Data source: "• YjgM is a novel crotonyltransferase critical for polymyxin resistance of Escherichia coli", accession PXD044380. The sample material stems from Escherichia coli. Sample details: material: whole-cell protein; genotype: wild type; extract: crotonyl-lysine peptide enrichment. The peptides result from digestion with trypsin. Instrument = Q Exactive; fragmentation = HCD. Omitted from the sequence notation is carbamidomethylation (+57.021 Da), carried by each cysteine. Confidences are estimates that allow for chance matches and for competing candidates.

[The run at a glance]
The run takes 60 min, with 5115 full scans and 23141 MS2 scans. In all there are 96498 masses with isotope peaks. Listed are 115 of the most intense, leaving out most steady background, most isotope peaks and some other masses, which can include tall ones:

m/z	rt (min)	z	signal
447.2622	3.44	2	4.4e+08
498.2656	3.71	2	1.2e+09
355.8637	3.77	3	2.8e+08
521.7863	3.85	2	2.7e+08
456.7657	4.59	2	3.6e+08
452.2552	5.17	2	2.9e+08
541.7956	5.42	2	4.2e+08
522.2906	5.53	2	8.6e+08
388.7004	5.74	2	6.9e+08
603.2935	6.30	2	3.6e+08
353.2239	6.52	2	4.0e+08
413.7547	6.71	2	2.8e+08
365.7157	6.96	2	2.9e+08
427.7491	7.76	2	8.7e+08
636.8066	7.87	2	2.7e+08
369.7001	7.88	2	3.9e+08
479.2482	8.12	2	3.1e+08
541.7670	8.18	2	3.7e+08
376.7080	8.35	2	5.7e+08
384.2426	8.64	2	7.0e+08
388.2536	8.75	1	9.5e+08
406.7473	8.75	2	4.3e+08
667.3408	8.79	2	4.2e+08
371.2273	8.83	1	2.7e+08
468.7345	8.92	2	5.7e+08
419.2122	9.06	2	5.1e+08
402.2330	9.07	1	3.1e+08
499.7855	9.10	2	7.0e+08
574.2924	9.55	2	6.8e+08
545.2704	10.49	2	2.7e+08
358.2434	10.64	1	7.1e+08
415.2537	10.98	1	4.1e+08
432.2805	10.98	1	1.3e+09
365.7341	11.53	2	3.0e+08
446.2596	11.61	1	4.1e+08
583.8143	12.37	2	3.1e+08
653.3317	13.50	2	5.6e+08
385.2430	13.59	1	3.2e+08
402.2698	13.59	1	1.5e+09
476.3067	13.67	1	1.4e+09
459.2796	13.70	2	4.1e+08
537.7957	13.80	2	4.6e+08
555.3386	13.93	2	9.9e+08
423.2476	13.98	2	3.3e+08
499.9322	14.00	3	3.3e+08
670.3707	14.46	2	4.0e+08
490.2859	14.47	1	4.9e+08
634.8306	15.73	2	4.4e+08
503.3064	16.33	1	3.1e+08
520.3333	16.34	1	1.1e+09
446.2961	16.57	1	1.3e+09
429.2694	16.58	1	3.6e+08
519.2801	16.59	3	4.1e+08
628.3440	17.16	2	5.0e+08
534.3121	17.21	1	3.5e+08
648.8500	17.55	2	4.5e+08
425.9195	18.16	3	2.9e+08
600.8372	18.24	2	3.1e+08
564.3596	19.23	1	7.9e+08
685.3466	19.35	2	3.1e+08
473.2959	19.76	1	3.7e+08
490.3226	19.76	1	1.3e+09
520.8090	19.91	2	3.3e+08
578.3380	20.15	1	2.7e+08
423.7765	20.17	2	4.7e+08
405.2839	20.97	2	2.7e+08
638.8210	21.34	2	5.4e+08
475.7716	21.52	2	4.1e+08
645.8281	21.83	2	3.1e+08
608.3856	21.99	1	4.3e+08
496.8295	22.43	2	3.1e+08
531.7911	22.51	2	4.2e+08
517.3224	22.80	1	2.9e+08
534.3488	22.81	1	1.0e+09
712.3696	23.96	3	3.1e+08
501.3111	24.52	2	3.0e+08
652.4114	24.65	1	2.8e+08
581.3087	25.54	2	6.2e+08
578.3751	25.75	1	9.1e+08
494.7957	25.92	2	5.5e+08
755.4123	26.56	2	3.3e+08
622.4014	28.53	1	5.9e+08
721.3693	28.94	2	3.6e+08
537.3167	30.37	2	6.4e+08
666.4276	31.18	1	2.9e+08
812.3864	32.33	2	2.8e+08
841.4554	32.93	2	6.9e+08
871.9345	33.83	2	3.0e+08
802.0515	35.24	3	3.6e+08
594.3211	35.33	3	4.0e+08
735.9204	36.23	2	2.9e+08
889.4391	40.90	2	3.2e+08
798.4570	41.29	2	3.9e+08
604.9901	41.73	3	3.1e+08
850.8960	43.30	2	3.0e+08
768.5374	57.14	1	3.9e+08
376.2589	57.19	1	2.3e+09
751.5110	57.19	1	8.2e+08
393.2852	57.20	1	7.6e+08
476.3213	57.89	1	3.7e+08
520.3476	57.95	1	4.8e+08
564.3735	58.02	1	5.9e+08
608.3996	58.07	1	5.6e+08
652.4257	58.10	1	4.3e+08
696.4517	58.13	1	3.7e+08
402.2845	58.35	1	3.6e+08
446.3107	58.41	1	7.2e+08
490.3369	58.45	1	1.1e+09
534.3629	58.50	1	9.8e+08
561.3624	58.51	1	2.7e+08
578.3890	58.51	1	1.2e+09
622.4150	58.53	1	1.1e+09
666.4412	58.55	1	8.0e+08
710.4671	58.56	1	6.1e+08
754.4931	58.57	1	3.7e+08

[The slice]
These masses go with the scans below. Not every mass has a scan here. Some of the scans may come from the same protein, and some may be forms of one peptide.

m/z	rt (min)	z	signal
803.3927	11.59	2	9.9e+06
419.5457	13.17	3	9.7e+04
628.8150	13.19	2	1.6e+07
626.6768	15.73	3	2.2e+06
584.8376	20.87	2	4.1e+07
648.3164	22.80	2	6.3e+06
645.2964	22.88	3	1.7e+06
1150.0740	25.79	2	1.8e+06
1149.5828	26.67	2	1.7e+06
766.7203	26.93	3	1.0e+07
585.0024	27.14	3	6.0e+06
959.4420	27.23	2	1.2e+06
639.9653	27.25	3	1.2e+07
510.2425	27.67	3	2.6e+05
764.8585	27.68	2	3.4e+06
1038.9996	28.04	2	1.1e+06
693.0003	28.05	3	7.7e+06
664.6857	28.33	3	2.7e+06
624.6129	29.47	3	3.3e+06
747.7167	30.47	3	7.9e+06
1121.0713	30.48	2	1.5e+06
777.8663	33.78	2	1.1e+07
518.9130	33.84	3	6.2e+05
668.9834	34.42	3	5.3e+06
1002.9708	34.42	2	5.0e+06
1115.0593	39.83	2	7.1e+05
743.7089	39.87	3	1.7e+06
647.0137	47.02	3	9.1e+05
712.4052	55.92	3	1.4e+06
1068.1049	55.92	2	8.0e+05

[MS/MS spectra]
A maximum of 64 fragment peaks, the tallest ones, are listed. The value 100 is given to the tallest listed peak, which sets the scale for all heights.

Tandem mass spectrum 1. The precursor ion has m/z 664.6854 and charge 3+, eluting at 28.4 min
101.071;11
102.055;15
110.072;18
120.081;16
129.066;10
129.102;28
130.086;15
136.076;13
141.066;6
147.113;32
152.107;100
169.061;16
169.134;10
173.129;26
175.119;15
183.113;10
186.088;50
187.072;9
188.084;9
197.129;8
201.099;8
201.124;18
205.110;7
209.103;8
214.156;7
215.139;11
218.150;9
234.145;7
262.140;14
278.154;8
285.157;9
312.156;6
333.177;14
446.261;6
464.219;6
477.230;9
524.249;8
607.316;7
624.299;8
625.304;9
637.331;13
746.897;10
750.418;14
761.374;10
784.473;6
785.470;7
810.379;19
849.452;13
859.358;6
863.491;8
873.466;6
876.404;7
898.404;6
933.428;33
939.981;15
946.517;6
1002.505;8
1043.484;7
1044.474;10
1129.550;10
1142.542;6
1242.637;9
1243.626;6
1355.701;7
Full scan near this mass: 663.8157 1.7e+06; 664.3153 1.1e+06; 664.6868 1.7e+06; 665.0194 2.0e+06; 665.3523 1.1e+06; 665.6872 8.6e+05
Possible identities:
1) LSEVAHLLK(cr)GDSNNLADK (high)
Ion assignments: y9 (933.428); y1 (147.113); y1-H2O (129.102); a2 (173.129); b2 (201.124); H immonium (110.072); E immonium (102.055); y17++ (939.981); y1-NH3 (130.086); y2 (262.140); y3 (333.177); b7 (750.418); b6 (637.331); y10 (1129.550); y13++ (746.897); b2-H2O (183.113); y7 (761.374); y11 (1242.637); b8 (863.491); y8 (876.404); b3-H2O (312.156); y4 (446.261)

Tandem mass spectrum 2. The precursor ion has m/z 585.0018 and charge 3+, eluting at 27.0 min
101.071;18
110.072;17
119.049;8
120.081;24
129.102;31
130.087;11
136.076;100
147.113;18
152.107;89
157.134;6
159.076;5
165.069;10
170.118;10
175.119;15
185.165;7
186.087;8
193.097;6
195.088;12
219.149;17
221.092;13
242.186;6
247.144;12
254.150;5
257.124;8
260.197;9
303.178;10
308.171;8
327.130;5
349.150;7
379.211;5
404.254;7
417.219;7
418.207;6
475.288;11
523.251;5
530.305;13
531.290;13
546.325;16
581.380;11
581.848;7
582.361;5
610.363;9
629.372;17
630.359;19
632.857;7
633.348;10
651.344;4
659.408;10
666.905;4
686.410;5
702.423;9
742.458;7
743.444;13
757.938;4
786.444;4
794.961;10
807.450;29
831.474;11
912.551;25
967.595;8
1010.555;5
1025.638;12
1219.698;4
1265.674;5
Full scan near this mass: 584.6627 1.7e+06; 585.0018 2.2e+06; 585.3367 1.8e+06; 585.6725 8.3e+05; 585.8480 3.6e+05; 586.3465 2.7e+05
Possible identities:
1) YGQAIGHIGK(cr)LAAGSLK at M+1 (fairly high)
Ion assignments: Y immonium (136.076); y1-H2O (129.102); y9 (912.551); Q immonium (101.071); y1 (147.113); H immonium (110.072); y6 (546.325); b2 (221.092); y10 (1025.638); y1-NH3 (130.087); y5 (475.288); y7 (659.408); y16++ (794.961); y12++ (610.363); y14++ (702.423); y2 (260.197); int(IGH) (308.171); int(GQA) (257.124); b3 (349.150); y4 (404.254); y11++ (581.848); a2 (193.097); y2-H2O (242.186); int(AIGH) (379.211); y16-NH3++ (786.444); y13++ (666.905); y15-NH3++ (757.938)

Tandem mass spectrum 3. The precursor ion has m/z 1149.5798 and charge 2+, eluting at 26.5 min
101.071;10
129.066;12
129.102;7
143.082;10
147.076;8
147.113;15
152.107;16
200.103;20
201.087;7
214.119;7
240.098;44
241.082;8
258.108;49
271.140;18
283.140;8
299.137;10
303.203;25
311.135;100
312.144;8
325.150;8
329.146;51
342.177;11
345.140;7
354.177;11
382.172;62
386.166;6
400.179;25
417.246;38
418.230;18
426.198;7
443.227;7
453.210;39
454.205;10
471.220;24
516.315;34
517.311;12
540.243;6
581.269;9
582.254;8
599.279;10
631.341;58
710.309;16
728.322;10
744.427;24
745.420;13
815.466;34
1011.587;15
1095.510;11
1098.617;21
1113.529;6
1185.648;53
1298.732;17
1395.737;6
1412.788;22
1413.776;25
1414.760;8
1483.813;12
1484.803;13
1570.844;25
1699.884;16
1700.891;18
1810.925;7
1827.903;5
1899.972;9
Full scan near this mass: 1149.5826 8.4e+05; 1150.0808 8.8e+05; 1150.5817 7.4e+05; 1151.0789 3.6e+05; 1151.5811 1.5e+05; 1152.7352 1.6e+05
Possible identities:
1) EQAAAQESANLSSK(cr)AIDVNGVK (high)
Ion assignments: b3-H2O (311.135); b4-H2O (382.172); y6 (631.341); y11 (1185.648); b3 (329.146); b2 (258.108); b2-H2O (240.098); b5-H2O (453.210); y4 (417.246); y8 (815.466); y5 (516.315); b4 (400.179); y15 (1570.844); y3 (303.203); b5 (471.220); y7 (744.427); y13 (1412.788); y10 (1098.617); int(QA) (200.103); int(QAA) (271.140); y16 13C (1700.891); y12 (1298.732); b7-H2O (710.309); y16 (1699.884); y9 (1011.587); y1 (147.113); y14 (1483.813); b11-H2O (1095.510); int(QAAA) (342.177); b7 (728.322); b6 (599.279); int(AA) (143.082); Q immonium (101.071); b6-H2O (581.269); b6-NH3 (582.254); b2-NH3 (241.082); int(QES) (345.140); y17-NH3 (1810.925); a5 (443.227); y1-H2O (129.102); int(VN) (214.119); int(DVNG) (386.166); y13-NH3 (1395.737)

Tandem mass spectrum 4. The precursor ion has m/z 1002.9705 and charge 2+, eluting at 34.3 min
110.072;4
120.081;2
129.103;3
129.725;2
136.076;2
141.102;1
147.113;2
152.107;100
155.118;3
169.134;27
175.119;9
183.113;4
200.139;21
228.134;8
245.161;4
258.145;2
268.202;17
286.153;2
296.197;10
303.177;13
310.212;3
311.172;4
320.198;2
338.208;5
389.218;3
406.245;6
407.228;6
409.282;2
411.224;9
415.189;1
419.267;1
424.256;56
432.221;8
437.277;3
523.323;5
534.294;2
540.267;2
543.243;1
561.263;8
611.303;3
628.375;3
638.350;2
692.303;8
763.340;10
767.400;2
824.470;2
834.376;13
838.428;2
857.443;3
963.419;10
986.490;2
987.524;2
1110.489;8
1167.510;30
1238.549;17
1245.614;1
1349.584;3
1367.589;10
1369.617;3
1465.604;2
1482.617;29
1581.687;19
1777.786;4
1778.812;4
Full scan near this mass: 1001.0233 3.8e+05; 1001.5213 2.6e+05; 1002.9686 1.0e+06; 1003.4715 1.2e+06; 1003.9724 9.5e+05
Possible identities:
1) NIK(cr)VDEAGFEAAMEEQR (high)
Ion assignments: b3 (424.256); y10 (1167.510); y13 (1482.617); a2 (200.139); y14 (1581.687); int(K(cr)V-CO) (268.202); y11 (1238.549); y7 (834.376); y2 (303.177); int(K(cr)V) (296.197); y8 (963.419); y12 (1367.589); y6 (763.340); int(K(cr)VD) (411.224); y1 (175.119); y9 (1110.489); y5 (692.303); b2 (228.134); y4 (561.263); y3 (432.221); b3-H2O (406.245); b3-NH3 (407.228); b4 (523.323); int(IK(cr)) (310.212); y12-H2O (1349.584); int(K(cr)VDE) (540.267); F immonium (120.081); b7 (838.428); b6 (767.400); y2-NH3 (286.153); b5 (638.350); int(IK(cr)V) (409.282)

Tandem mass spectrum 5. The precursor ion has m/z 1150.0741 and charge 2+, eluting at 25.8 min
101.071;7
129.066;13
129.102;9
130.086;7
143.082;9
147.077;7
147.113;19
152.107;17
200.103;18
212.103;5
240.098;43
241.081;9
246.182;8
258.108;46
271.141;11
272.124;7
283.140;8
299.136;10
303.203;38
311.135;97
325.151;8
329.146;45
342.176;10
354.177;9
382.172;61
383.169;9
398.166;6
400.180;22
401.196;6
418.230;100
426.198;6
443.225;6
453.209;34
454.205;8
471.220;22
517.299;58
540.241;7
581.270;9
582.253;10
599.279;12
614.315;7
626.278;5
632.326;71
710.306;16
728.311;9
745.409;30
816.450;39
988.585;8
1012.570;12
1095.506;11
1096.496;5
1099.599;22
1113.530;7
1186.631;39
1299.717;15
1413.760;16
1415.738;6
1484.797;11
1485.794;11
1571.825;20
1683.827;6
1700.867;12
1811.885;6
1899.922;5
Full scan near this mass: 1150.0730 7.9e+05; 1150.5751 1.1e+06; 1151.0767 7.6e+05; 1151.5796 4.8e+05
Possible identities:
1) EQAAAQESANLSSK(cr)AIDVN(deam)GVK (low)
Ion assignments: y4 (418.230); b3-H2O (311.135); y6 (632.326); b4-H2O (382.172); y5 (517.299); b2 (258.108); b3 (329.146); b2-H2O (240.098); y11 (1186.631); y8 (816.450); y3 (303.203); b5-H2O (453.209); y7 (745.409); b4 (400.180); b5 (471.220); y10 (1099.599); y15 (1571.825); y1 (147.113); int(QA) (200.103); y13 (1413.760); b7-H2O (710.306); y12 (1299.717); y16 (1700.867); y9 (1012.570); b6 (599.279); int(QAA) (271.141); b11-H2O (1095.506); y14 13C (1485.794); y14 (1484.797); b6-NH3 (582.253); int(QAAA) (342.176); b2-NH3 (241.081); int(AA) (143.082); b6-H2O (581.270); y1-H2O (129.102); y2 (246.182); int(VN(deam)G) (272.124); Q immonium (101.071); y1-NH3 (130.086); y6-H2O (614.315); a5 (443.225); b11-NH3 (1096.496)

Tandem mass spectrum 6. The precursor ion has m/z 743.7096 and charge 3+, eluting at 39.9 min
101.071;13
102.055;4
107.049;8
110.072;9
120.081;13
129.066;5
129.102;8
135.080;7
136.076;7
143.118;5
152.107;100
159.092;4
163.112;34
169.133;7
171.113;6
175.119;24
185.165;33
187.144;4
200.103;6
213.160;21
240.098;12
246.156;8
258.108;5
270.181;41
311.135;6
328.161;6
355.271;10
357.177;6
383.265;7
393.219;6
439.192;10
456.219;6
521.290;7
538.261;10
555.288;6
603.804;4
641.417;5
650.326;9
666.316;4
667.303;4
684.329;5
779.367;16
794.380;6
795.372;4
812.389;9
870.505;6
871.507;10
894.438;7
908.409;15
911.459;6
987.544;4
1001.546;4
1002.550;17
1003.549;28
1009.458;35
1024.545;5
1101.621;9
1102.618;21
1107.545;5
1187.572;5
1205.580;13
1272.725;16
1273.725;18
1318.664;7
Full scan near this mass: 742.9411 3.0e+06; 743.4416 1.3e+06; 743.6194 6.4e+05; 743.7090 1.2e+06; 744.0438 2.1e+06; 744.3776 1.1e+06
Possible identities:
1) QQAQVEQVLK(cr)TEEEQFAR (high)
Ion assignments: y8 (1009.458); y1 (175.119); y6 (779.367); y7 (908.409); y9 (1205.580); a1 (101.071); F immonium (120.081); b2-NH3 (240.098); b5-NH3 (538.261); b4-NH3 (439.192); y5 (650.326); b7 (812.389); y2 (246.156); b8-NH3 (894.438); y10 (1318.664); b3 (328.161); b8 (911.459); b3-NH3 (311.135); int(QVE) (357.177); b7-H2O (794.380); b4 (456.219); b5 (555.288); y9-H2O (1187.572); b6 (684.329); b9 (1024.545); E immonium (102.055); b6-NH3 (667.303); b6-H2O (666.316)

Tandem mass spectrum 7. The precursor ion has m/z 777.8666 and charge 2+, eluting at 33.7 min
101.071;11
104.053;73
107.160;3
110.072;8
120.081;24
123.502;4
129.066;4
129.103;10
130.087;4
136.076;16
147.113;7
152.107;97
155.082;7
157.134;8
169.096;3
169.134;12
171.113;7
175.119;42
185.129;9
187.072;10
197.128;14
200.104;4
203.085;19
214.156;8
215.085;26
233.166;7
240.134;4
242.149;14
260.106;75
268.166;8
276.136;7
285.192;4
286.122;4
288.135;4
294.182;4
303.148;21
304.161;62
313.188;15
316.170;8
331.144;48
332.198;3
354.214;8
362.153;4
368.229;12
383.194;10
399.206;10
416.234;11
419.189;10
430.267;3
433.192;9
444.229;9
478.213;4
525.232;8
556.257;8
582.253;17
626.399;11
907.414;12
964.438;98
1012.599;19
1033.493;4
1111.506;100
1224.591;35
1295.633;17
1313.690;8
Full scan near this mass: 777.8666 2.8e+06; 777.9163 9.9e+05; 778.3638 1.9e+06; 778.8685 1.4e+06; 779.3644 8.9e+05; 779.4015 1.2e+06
Possible identities:
1) GAMALFGEK(cr)YDER (high)
Ion assignments: y8 (1111.506); y7 (964.438); b3 (260.106); M immonium (104.053); y2 (304.161); b4 (331.144); y1 (175.119); y9 (1224.591); F immonium (120.081); a4 (303.148); int(AM) (203.085); y4 (582.253); y10 (1295.633); Y immonium (136.076); y6 (907.414); a2 (101.071); a5 (416.234); y3 (419.189); int(GE) (187.072); int(GEK(cr)) (383.194); b5 (444.229); int(AL) (185.129); int(MAL) (316.170); y8++ (556.257); int(AL-CO) (157.134); b2 (129.066); int(ALF) (332.198)

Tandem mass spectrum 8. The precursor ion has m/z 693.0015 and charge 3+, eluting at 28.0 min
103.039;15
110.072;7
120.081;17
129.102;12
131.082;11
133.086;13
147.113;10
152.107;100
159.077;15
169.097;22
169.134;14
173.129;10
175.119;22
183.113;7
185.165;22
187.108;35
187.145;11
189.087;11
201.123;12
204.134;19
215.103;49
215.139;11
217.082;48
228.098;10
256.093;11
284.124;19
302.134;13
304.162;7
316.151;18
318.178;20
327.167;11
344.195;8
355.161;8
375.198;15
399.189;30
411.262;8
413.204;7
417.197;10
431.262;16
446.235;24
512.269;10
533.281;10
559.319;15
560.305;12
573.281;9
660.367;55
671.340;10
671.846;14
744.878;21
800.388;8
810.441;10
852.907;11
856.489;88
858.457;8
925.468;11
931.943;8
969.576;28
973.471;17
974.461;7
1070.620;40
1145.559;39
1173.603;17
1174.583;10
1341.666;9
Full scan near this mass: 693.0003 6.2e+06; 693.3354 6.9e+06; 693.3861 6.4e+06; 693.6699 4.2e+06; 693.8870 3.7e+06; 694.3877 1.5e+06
Possible identities:
1) VDSASEFK(cr)GYDHLELNGK (high)
Ion assignments: b2 (215.103); y10 (1145.559); a2 (187.108); y12++ (744.878); y3 (318.178); y2 (204.134); b3-H2O (284.124); F immonium (120.081); y4 (431.262); y11++ 13C (671.846); b3 (302.134); y5 (560.305); y1-H2O (129.102); y14++ (852.907); y8 (925.468); y7 (810.441); y11++ (671.340); y1 (147.113); y10++ (573.281); y11 (1341.666); b4-H2O (355.161); y16++ (931.943); y13-H2O++ (800.388); H immonium (110.072)

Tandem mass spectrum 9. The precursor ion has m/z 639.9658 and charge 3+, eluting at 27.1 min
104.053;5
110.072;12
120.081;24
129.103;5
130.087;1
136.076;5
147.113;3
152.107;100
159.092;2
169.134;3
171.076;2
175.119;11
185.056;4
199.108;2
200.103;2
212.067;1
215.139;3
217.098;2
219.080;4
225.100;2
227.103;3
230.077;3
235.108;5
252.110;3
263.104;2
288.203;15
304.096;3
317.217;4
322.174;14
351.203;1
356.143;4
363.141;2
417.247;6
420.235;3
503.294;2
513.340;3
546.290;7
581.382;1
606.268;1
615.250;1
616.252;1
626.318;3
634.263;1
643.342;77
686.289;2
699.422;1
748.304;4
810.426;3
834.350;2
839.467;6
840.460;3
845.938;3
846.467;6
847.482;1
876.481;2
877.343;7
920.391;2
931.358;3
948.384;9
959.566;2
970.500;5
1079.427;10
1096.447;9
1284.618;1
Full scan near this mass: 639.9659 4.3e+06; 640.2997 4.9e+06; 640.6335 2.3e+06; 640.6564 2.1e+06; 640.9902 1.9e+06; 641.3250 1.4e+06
Possible identities:
1) FDFSHNEAMK(cr)PEEIR (high)
Ion assignments: y5 (643.342); F immonium (120.081); y2 (288.203); y5++ (322.174); H immonium (110.072); y1 (175.119); b9 (1079.427); b8 (948.384); y4 (546.290); b7 (877.343); y6 (839.467); y3 (417.247); M immonium (104.053); a2 (235.108); y7 (970.500); int(PEE) (356.143); b6 (748.304); y6++ (420.235); y5-NH3 (626.318); b8-NH3 (931.358); int(HN) (252.110); int(PE) (227.103); int(PE-CO) (199.108); b2 (263.104); a8 (920.391); int(SH) (225.100); b5 (634.263); a5 (606.268); b5-H2O (616.252); y10 (1284.618)

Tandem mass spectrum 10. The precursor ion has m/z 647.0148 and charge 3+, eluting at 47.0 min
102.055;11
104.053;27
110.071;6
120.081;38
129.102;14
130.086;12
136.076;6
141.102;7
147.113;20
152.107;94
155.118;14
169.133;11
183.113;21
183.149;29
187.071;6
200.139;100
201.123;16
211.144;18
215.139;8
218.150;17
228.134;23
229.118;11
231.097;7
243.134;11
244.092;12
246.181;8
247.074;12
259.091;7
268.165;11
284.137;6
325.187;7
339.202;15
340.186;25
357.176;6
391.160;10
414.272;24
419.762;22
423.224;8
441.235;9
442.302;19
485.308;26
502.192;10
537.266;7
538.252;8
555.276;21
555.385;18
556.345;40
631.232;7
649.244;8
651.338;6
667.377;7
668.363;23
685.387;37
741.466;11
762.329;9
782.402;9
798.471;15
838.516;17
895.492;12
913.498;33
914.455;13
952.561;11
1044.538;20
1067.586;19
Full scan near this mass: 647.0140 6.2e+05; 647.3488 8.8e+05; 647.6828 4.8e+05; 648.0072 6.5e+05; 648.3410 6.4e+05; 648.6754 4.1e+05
Possible identities:
1) NLPIETNIMDLEAAK(cr)AK (high)
Ion assignments: a2 (200.139); y5 (556.345); y6 (685.387); y8 (913.498); int(LP-CO) (183.149); M immonium (104.053); y4 (485.308); int(PIE) (340.186); y3 (414.272); b6 (668.363); b2 (228.134); int(PIETN) (555.276); y9 (1044.538); y1 (147.113); int(LP) (211.144); y2 (218.150); y2-NH3 (201.123); y7 (798.471); int(AAK(cr)) (339.202); y1-H2O (129.102); y1-NH3 (130.086); b8 (895.492); int(MD) (247.074); int(DL) (229.118); E immonium (102.055); int(IE) (243.134); int(AK(cr)) (268.165); int(PIET) (441.235); b7 (782.402); int(IE-CO) (215.139); b3 (325.187); y6-H2O (667.377); int(ET) (231.097); b6-NH3 (651.338)

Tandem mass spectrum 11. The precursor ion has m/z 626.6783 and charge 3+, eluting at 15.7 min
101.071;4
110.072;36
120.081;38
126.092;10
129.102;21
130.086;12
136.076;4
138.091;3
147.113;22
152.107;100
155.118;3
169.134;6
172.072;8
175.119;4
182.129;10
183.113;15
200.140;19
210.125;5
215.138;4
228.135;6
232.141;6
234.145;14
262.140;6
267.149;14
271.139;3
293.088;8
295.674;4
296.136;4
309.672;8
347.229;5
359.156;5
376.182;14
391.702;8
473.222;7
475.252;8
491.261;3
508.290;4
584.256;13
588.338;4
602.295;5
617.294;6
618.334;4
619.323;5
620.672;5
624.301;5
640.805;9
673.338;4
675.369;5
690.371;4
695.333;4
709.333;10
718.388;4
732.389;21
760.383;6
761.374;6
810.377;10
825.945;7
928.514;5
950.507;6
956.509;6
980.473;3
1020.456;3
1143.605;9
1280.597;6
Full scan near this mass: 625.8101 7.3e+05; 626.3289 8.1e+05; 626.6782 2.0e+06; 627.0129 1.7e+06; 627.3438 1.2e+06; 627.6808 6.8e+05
Possible identities:
1) QVLGTHVSQK(cr)GSLVNDK (fairly high)
Ion assignments: H immonium (110.072); y1 (147.113); y7 (732.389); y1-H2O (129.102); a2 (200.140); y3 (376.182); y1-NH3 (130.086); y10 (1143.605); y4 (475.252); b6-H2O++ (309.672); y15++ (825.945); b9 (950.507); b2 (228.135); y2 (262.140); y6 (675.369); b6-NH3 (619.323); b2-H2O (210.125); y3-NH3 (359.156); y8 (928.514); parent-H2O+++ (620.672); b6-H2O (618.334); int(GTH) (296.136); y5 (588.338); b7-NH3 (718.388); a1 (101.071); y12++ (690.371)

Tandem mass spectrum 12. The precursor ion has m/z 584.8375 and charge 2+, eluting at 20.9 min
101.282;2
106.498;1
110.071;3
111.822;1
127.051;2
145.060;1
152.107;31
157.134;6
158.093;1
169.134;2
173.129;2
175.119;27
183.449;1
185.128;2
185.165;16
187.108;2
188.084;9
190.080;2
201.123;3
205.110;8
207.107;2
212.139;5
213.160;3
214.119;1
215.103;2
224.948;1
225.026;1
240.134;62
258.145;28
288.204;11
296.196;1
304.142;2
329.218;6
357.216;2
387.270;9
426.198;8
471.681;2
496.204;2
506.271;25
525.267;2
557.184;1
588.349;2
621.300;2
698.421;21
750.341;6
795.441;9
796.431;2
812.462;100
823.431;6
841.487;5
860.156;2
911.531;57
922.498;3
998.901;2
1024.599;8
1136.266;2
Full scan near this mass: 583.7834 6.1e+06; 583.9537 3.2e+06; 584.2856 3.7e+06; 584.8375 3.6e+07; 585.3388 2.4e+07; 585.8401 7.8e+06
Possible identities:
1) GSLVNDK(cr)VLR (high)
Ion assignments: y6 (812.462); b3-H2O (240.134); y7 (911.531); b3 (258.145); y1 (175.119); y5 (698.421); int(LV-CO) (185.165); y2 (288.204); y6-NH3 (795.441); y3 (387.270); int(NDK(cr)) (426.198); a4 (329.218); int(SL) (201.123); int(LV) (213.160); int(SL-CO) (173.129); b4 (357.216); int(VNDK(cr)) (525.267); b2-H2O (127.051); int(VN) (214.119); b2 (145.060); int(K(cr)V) (296.196); y1-NH3 (158.093)

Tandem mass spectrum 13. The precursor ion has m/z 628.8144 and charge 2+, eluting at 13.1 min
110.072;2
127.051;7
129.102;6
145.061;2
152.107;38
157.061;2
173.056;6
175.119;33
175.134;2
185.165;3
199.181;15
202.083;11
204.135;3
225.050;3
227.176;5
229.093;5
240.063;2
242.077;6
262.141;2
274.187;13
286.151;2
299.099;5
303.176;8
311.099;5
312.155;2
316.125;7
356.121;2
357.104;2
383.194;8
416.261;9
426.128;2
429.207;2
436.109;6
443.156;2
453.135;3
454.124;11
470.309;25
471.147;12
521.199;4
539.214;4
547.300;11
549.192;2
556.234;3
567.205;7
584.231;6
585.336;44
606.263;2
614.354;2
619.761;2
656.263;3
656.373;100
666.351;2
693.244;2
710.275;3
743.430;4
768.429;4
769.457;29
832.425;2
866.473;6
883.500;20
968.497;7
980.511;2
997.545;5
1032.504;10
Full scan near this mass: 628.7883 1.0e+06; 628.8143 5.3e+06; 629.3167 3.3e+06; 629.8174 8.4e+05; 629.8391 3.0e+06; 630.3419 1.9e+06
Possible identities:
1) GDSNNLADK(cr)VR (high)
Ion assignments: y5 (656.373); y4 (585.336); y1 (175.119); y6 (769.457); y3 (470.309); y7 (883.500); y2 (274.187); b5-NH3 (471.147); int(SN) (202.083); int(ADK(cr)) (383.194); int(SNN) (316.125); b3-H2O (242.077); b2 (173.056); y7-NH3 (866.473); b6-NH3 (584.231); int(NN) (229.093); y8 (997.545); int(DK(cr)) (312.155); a2 (145.061); b4-H2O (356.121); b4-NH3 (357.104); int(SNNL) (429.207); y8-NH3 (980.511)

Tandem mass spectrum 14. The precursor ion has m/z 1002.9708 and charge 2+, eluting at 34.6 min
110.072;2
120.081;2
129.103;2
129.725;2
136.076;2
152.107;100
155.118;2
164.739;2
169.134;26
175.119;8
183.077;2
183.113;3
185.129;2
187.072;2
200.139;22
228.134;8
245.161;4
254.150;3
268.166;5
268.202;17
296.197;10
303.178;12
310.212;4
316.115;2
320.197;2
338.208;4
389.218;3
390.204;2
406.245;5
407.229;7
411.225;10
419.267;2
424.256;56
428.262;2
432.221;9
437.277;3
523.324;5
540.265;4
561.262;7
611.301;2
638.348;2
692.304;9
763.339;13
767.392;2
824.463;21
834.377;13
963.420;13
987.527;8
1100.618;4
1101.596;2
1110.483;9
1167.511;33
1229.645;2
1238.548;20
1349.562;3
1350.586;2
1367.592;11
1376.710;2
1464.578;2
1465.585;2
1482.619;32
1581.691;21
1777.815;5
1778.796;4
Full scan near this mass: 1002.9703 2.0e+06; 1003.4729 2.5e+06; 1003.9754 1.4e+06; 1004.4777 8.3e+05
The same precursor as scan 4 and at about the same time. The peaks in common include scan 4's y7, y8, y9, y10, y11, y12, y13 and y14.
Possible identities:
1) NIK(cr)VDEAGFEAAMEEQR (high)
Ion assignments: b3 (424.256); y10 (1167.511); y13 (1482.619); a2 (200.139); y14 (1581.691); y11 (1238.548); int(K(cr)V-CO) (268.202); y6 (763.339); y8 (963.420); y7 (834.377); y2 (303.178); y12 (1367.592); int(K(cr)V) (296.197); int(K(cr)VD) (411.225); y5 (692.304); y3 (432.221); y9 (1110.483); y1 (175.119); b2 (228.134); y4 (561.262); b3-NH3 (407.229); y15 (1777.815); b3-H2O (406.245); b4 (523.324); int(IK(cr)) (310.212); int(K(cr)VDE) (540.265); y13-NH3 (1465.585); F immonium (120.081); b6 (767.392); int(DEA) (316.115); b5 (638.348)

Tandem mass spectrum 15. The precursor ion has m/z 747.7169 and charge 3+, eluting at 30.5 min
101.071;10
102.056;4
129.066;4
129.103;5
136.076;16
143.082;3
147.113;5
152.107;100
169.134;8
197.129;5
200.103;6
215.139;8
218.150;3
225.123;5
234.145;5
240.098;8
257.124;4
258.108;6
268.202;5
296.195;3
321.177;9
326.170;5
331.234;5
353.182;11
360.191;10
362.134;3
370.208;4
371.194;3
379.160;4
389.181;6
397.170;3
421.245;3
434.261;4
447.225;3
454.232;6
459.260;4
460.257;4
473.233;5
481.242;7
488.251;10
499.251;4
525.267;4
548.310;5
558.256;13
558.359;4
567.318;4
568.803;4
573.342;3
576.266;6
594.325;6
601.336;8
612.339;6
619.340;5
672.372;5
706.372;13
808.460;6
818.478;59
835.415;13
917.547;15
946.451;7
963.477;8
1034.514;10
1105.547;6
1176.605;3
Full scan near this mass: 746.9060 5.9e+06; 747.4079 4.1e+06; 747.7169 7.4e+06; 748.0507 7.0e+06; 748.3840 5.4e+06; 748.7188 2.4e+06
Possible identities:
1) ELQQLK(cr)EQAAAQESANLSSK (high)
Ion assignments: y7 (706.372); y8 (835.415); b3-H2O (353.182); y10 (1034.514); Q immonium (101.071); y3 (321.177); y6-H2O (601.336); a2 (215.139); y9 (963.477); y9-NH3 (946.451); b4-H2O (481.242); b6 (808.460); b5-H2O (594.325); y11 (1105.547); int(K(cr)EQ) (454.232); b5 (612.339); y5 (548.310); y6 (619.340); y1 (147.113); y2 (234.145); y1-H2O (129.103); b2-H2O (225.123); y9-H2O++ (473.233); int(LQQ) (370.208); a1 (102.056); int(QLK(cr)E) (567.318); y4 (434.261); b4 (499.251); int(K(cr)EQA) (525.267); b9++ (568.803); b3 (371.194)

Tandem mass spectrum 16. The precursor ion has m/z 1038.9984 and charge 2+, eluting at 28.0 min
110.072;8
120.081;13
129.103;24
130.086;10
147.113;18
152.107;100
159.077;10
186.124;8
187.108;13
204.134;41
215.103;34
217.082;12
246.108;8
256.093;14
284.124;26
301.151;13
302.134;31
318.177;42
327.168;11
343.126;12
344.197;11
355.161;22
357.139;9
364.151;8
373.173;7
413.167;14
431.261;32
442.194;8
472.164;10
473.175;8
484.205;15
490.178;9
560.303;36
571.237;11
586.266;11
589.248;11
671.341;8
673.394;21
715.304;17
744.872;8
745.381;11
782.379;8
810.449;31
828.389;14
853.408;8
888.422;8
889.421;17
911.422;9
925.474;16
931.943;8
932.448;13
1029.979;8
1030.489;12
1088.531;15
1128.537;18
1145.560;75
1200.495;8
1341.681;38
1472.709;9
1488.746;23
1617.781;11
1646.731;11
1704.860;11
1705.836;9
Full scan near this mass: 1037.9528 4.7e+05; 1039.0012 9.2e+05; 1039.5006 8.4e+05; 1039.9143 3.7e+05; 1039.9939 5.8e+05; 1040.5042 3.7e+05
The same neutral mass as scan 8, at another charge and at about the same time. Shared peaks include scan 8's y5, y7, y8, y10, y11, y11++, y12++ and y16++.
Possible identities:
1) VDSASEFK(cr)GYDHLELNGK (high)
Ion assignments: y10 (1145.560); y3 (318.177); y2 (204.134); y11 (1341.681); y5 (560.303); b2 (215.103); y4 (431.261); y7 (810.449); b3 (302.134); b3-H2O (284.124); y1-H2O (129.103); y12 (1488.746); b4-H2O (355.161); y6 (673.394); y10-NH3 (1128.537); y1 (147.113); y8 (925.474); y9 (1088.531); a2 (187.108); b8 (932.448); y3-NH3 (301.151); F immonium (120.081); parent-NH3++ (1030.489); int(SE) (217.082); int(FK(cr)) (344.197); b6 (589.248); y13 (1617.781); b14 (1646.731); b6-H2O (571.237); y12++ 13C (745.381); int(SA) (159.077); y1-NH3 (130.086); b5-H2O (442.194); int(SEF) (364.151); y16++ (931.943); parent-H2O++ (1029.979); int(SAS) (246.108); int(GYDH) (473.175); H immonium (110.072); y15++ (888.422); y2-H2O (186.124); y11++ (671.341); y12++ (744.872); b4 (373.173)

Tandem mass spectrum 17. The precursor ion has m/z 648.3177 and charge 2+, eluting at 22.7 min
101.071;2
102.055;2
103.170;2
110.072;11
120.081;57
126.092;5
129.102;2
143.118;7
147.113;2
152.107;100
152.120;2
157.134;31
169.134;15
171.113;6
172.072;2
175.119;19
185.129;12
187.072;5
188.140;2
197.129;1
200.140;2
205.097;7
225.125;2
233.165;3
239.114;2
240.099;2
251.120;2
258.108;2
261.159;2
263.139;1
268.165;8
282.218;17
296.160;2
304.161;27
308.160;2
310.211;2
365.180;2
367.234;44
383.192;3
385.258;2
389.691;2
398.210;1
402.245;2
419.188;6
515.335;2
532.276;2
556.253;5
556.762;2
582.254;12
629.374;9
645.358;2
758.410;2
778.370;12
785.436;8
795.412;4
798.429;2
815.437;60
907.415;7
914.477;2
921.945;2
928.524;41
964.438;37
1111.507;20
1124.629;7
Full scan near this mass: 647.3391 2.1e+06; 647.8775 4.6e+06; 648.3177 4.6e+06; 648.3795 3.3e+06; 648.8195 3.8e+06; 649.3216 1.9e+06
Against scan 7, the neutral mass is about 259.10 Da lighter. The peaks in common include scan 7's y1, y2, y3, y4, y6, y7, y8 and y8++. Moved by the same mass: scan 7's b5 to 185.129 (b2 here).
Possible identities:
1) ALFGEK(cr)YDER (fairly high)
Ion assignments: F immonium (120.081); y7 (964.438); a2 (157.134); y2 (304.161); y8 (1111.507); y1 (175.119); b2 (185.129); y5 (778.370); y4 (582.254); y6 (907.415); y3 (419.188); y8++ (556.253); int(GEK(cr)) (383.192); y5++ (389.691); E immonium (102.055); int(GEK(cr)-H2O) (365.180)

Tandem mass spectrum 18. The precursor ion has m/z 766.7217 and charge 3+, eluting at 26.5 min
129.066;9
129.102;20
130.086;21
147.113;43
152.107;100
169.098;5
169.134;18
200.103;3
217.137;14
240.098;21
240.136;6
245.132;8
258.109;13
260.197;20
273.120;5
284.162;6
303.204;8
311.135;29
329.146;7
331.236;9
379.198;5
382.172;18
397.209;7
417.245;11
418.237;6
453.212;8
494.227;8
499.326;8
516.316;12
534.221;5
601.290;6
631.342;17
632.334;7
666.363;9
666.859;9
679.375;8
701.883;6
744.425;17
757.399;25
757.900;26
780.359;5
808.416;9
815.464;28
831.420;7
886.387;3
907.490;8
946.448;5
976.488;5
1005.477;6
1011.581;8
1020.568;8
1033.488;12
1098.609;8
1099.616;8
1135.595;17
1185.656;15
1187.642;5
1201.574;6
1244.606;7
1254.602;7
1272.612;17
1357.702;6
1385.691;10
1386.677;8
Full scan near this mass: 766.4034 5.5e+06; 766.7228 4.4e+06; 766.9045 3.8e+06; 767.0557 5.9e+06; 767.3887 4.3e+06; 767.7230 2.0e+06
The same neutral mass as scan 3, in a different charge state and at about the same time. Recurring here: scan 3's y4, y5, y6, y7, y8, y9, y10 and y11.
Possible identities:
1) EQAAAQESANLSSK(cr)AIDVNGVK (high)
Ion assignments: y3++ (152.107); y1 (147.113); b3-H2O (311.135); y8 (815.464); b2-H2O (240.098); y1-NH3 (130.086); y1-H2O (129.102); b4-H2O (382.172); y7 (744.425); y6 (631.342); y11 (1185.656); b2 (258.109); y5 (516.316); y4 (417.245); b5-H2O (453.212); y3 (303.204); y10 13C (1099.616); y9 (1011.581); y10 (1098.609); b3 (329.146); int(SK(cr)) (284.162); int(SAN) (273.120); int(QA) (200.103); b9 (886.387)

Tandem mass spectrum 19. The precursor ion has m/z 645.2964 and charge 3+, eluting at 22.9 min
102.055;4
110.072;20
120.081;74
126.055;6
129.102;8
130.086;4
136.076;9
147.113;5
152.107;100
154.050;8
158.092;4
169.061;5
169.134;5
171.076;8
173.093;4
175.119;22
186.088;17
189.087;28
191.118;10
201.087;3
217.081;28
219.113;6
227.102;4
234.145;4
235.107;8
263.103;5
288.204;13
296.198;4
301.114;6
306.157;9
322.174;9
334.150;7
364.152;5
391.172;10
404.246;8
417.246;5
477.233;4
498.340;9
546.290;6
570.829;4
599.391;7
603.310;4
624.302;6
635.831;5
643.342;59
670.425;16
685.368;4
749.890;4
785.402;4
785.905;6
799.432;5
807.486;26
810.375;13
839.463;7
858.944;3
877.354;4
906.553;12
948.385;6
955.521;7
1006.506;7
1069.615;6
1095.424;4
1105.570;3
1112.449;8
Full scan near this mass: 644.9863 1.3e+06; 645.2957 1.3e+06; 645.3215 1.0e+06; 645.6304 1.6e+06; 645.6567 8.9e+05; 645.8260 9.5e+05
Relative to scan 9, the neutral mass is about 15.99 Da heavier. Recurring here: that scan's b8, y1, y2, y3, y4, y5, y5++ and y6. Shifted by that mass: that scan's b9 to 1095.424.
Possible identities:
1) FDFSHNEAM(ox)K(cr)PEEIR (high)
Ion assignments: F immonium (120.081); y5 (643.342); y1 (175.119); H immonium (110.072); y2 (288.204); y5++ (322.174); a2 (235.107); y6 (839.463); b8 (948.385); y4 (546.290); y3 (417.246); b2 (263.103); E immonium (102.055); b9 (1095.424); b7 (877.354); y1-NH3 (158.092)
Further peaks fit a co-eluting peptide: SEFAENDAYVHATPLIR, charge 3, m/z 644.98; its peaks: b2 (217.081); b3 (364.152); y4 (498.340); y5 (599.391); y6 (670.425); y7 (807.486); y8 (906.553); y9 (1069.615)

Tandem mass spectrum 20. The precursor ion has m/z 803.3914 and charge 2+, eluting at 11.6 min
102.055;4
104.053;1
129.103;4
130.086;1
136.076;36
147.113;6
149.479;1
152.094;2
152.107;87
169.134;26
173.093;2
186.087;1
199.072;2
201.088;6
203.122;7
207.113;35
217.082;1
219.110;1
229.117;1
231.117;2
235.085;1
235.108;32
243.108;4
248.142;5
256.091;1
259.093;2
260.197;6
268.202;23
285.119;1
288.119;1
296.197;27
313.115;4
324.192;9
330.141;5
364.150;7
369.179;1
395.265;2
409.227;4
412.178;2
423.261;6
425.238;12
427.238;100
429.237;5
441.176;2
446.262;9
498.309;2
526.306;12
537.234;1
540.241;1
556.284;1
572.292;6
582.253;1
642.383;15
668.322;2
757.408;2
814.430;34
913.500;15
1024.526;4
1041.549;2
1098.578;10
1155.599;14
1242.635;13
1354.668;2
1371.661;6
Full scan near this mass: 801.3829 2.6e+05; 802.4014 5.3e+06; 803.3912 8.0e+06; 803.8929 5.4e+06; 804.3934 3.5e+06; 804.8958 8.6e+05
Possible identities:
1) YAESGGQVGDK(cr)GELK (fairly high)
Ion assignments: Y immonium (136.076); a2 (207.113); y7 (814.430); b2 (235.108); y5 (642.383); y8 (913.500); y11 (1155.599); y12 (1242.635); y10 (1098.578); y4 (446.262); b3 (364.150); y2 (260.197); y1 (147.113); y4-NH3 (429.237); int(SGGQ) (330.141); y9-NH3 (1024.526); int(GGQ) (243.108); E immonium (102.055); y1-H2O (129.103); y6 (757.408); y9 (1041.549); y1-NH3 (130.086); int(AES) (288.119); int(GDK(cr)) (369.179)

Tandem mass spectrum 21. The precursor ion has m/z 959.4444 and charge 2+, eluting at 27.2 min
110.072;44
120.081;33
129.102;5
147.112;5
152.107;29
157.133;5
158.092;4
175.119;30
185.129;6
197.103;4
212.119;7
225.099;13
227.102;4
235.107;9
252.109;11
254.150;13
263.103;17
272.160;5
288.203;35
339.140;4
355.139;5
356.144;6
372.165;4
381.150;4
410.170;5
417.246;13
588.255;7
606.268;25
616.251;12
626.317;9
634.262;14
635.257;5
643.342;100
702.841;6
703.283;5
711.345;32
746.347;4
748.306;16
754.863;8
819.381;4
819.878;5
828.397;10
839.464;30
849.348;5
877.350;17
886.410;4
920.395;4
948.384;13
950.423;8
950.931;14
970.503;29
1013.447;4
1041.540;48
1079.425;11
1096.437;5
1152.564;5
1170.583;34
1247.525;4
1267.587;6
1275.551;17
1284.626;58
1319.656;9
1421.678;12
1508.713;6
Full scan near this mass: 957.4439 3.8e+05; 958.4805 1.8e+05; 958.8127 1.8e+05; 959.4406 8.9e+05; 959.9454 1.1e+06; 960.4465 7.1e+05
The same neutral mass as scan 9, in a different charge state and at about the same time. Shared peaks include that scan's b9, y1, y2, y3, y5, y6, y7 and y10.
Possible identities:
1) FDFSHNEAMK(cr)PEEIR (high)
Ion assignments: y5 (643.342); y10 (1284.626); y8 (1041.540); H immonium (110.072); y2 (288.203); y9 (1170.583); F immonium (120.081); y11++ (711.345); y6 (839.464); y1 (175.119); y7 (970.503); a5 (606.268); b10 (1275.551); b2 (263.103); b7 (877.350); b6 (748.306); b5 (634.262); parent-NH3++ (950.931); b8 (948.384); int(SH) (225.099); y3 (417.246); b5-H2O (616.251); y11 (1421.678); b9 (1079.425); int(HN) (252.109); y13++ (828.397); y5-NH3 (626.317); a2 (235.107); y12++ (754.863); y12 (1508.713); int(PEE) (356.144); y13-NH3++ (819.878); b3 (410.170); a7 (849.348); y9-H2O (1152.564); int(HNE) (381.150); int(SH-CO) (197.103); a8 (920.395); int(FSH) (372.165); int(SHN) (339.140); int(PE) (227.102); y12-NH3++ (746.347); y1-NH3 (158.092)

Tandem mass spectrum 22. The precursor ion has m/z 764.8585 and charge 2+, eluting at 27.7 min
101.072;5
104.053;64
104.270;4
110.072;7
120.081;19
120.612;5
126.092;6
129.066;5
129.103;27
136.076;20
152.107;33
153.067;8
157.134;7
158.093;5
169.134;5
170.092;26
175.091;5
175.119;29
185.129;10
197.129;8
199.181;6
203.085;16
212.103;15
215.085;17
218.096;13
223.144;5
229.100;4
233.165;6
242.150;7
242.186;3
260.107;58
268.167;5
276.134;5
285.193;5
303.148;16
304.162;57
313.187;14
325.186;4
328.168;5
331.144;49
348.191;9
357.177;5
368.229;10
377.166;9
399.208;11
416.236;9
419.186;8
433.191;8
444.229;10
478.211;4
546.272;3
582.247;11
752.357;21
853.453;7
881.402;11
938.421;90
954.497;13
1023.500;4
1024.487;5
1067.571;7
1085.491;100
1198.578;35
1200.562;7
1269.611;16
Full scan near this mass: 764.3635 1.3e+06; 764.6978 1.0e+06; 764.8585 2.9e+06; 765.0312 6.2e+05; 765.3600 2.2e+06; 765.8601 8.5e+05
Against scan 7, this peptide measures about 26.02 Da lighter. Recurring here: that scan's b2, b3, b4, b5, y1, y2, y3 and y4. Shifted by that mass: scan 7's y6 to 881.402, y7 to 938.421, y8 to 1085.491, y9 to 1198.578, y10 to 1269.611.
Possible identities:
1) GAMALFGEK(ac)YDER (fairly high)
Ion assignments: y8 (1085.491); y7 (938.421); M immonium (104.053); b3 (260.107); y2 (304.162); b4 (331.144); y9 (1198.578); y1 (175.119); y5 (752.357); Y immonium (136.076); F immonium (120.081); y10 (1269.611); a4 (303.148); int(AM) (203.085); y6 (881.402); y4 (582.247); int(AL) (185.129); b5 (444.229); a5 (416.236); y3 (419.186); int(AL-CO) (157.134); K(ac)-NH3 immonium (126.092); int(GEK(ac)) (357.177); a2 (101.072); y1-NH3 (158.093); b2 (129.066); int(AM-CO) (175.091)

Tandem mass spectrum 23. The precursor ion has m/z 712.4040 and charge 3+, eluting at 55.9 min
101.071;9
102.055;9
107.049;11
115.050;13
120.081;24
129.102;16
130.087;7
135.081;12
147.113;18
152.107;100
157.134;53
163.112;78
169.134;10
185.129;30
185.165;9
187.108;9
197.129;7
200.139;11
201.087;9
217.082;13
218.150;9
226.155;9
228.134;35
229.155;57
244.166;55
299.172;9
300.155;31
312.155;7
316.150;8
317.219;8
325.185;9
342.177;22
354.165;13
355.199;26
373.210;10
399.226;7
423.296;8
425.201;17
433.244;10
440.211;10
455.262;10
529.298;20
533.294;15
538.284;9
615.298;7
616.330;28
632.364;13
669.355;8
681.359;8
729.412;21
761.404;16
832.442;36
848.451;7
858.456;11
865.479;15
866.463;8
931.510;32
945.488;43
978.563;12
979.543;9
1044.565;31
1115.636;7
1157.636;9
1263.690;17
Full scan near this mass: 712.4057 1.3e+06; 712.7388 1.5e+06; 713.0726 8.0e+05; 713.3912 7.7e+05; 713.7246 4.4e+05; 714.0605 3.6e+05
Possible identities:
1) AIDVNGVK(cr)LLVSELSGVEPK (high)
Ion assignments: y2 (244.166); a2 (157.134); y9 (945.488); y10 (1044.565); b3 (300.155); b2 (185.129); y6 (616.330); y3-H2O (355.199); y7 (729.412); y5 (529.298); y1 (147.113); y1-H2O (129.102); b8 (865.479); b9 (978.563); y8 (858.456); y3 (373.210); b8++ (433.244); y2-H2O (226.155); y11 (1157.636); y3++ (187.108); E immonium (102.055); int(K(cr)LL) (423.296); b7 (669.355); int(VSE) (316.150); b8-NH3 (848.451); b4 (399.226); y1-NH3 (130.087)

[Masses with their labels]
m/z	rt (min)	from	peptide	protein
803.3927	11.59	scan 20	YAESGGQVGDK(cr)GELK	alaS
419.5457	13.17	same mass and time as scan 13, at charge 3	GDSNNLADK(cr)VR	alaS
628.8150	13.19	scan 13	GDSNNLADK(cr)VR	alaS
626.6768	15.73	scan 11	QVLGTHVSQK(cr)GSLVNDK	alaS
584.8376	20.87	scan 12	GSLVNDK(cr)VLR	alaS
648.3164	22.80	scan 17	ALFGEK(cr)YDER	alaS
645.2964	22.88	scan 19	FDFSHNEAM(ox)K(cr)PEEIR	alaS
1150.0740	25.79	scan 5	EQAAAQESANLSSK(cr)AIDVN(deam)GVK (only a guess)	alaS, if the peptide is right
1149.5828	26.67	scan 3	EQAAAQESANLSSK(cr)AIDVNGVK	alaS
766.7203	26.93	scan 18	EQAAAQESANLSSK(cr)AIDVNGVK	alaS
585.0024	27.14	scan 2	YGQAIGHIGK(cr)LAAGSLK at M+1	alaS
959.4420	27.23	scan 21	FDFSHNEAMK(cr)PEEIR	alaS
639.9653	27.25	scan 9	FDFSHNEAMK(cr)PEEIR	alaS
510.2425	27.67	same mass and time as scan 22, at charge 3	GAMALFGEK(ac)YDER	alaS
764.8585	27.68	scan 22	GAMALFGEK(ac)YDER	alaS
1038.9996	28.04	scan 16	VDSASEFK(cr)GYDHLELNGK	alaS
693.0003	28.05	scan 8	VDSASEFK(cr)GYDHLELNGK	alaS
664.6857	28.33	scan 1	LSEVAHLLK(cr)GDSNNLADK	alaS
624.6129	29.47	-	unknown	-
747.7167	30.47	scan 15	ELQQLK(cr)EQAAAQESANLSSK	alaS
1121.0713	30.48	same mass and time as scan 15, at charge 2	ELQQLK(cr)EQAAAQESANLSSK	alaS
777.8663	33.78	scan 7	GAMALFGEK(cr)YDER	alaS
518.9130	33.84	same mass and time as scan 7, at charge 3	GAMALFGEK(cr)YDER	alaS
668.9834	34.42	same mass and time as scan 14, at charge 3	NIK(cr)VDEAGFEAAMEEQR	alaS
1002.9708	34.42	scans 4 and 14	NIK(cr)VDEAGFEAAMEEQR	alaS
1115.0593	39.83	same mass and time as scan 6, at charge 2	QQAQVEQVLK(cr)TEEEQFAR	alaS
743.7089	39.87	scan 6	QQAQVEQVLK(cr)TEEEQFAR	alaS
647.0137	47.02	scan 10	NLPIETNIMDLEAAK(cr)AK	alaS
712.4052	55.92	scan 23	AIDVNGVK(cr)LLVSELSGVEPK	alaS
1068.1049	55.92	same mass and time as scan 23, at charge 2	AIDVNGVK(cr)LLVSELSGVEPK	alaS

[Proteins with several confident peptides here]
- Scans 1, 2, 3, 4, 6, 7, 8, 9, 10, 11, 12, 13, 14, 15, 16, 17, 18, 19, 20, 21, 22 and 23: 16 peptides of Alanine--tRNA ligase (alaS, P00957). These scans cover residues 352-369, 417-433, 452-469, 499-513, 527-543, 576-610, 623-652, 714-733 and 745-784 of its 876 residues. Scan 5 may belong here too.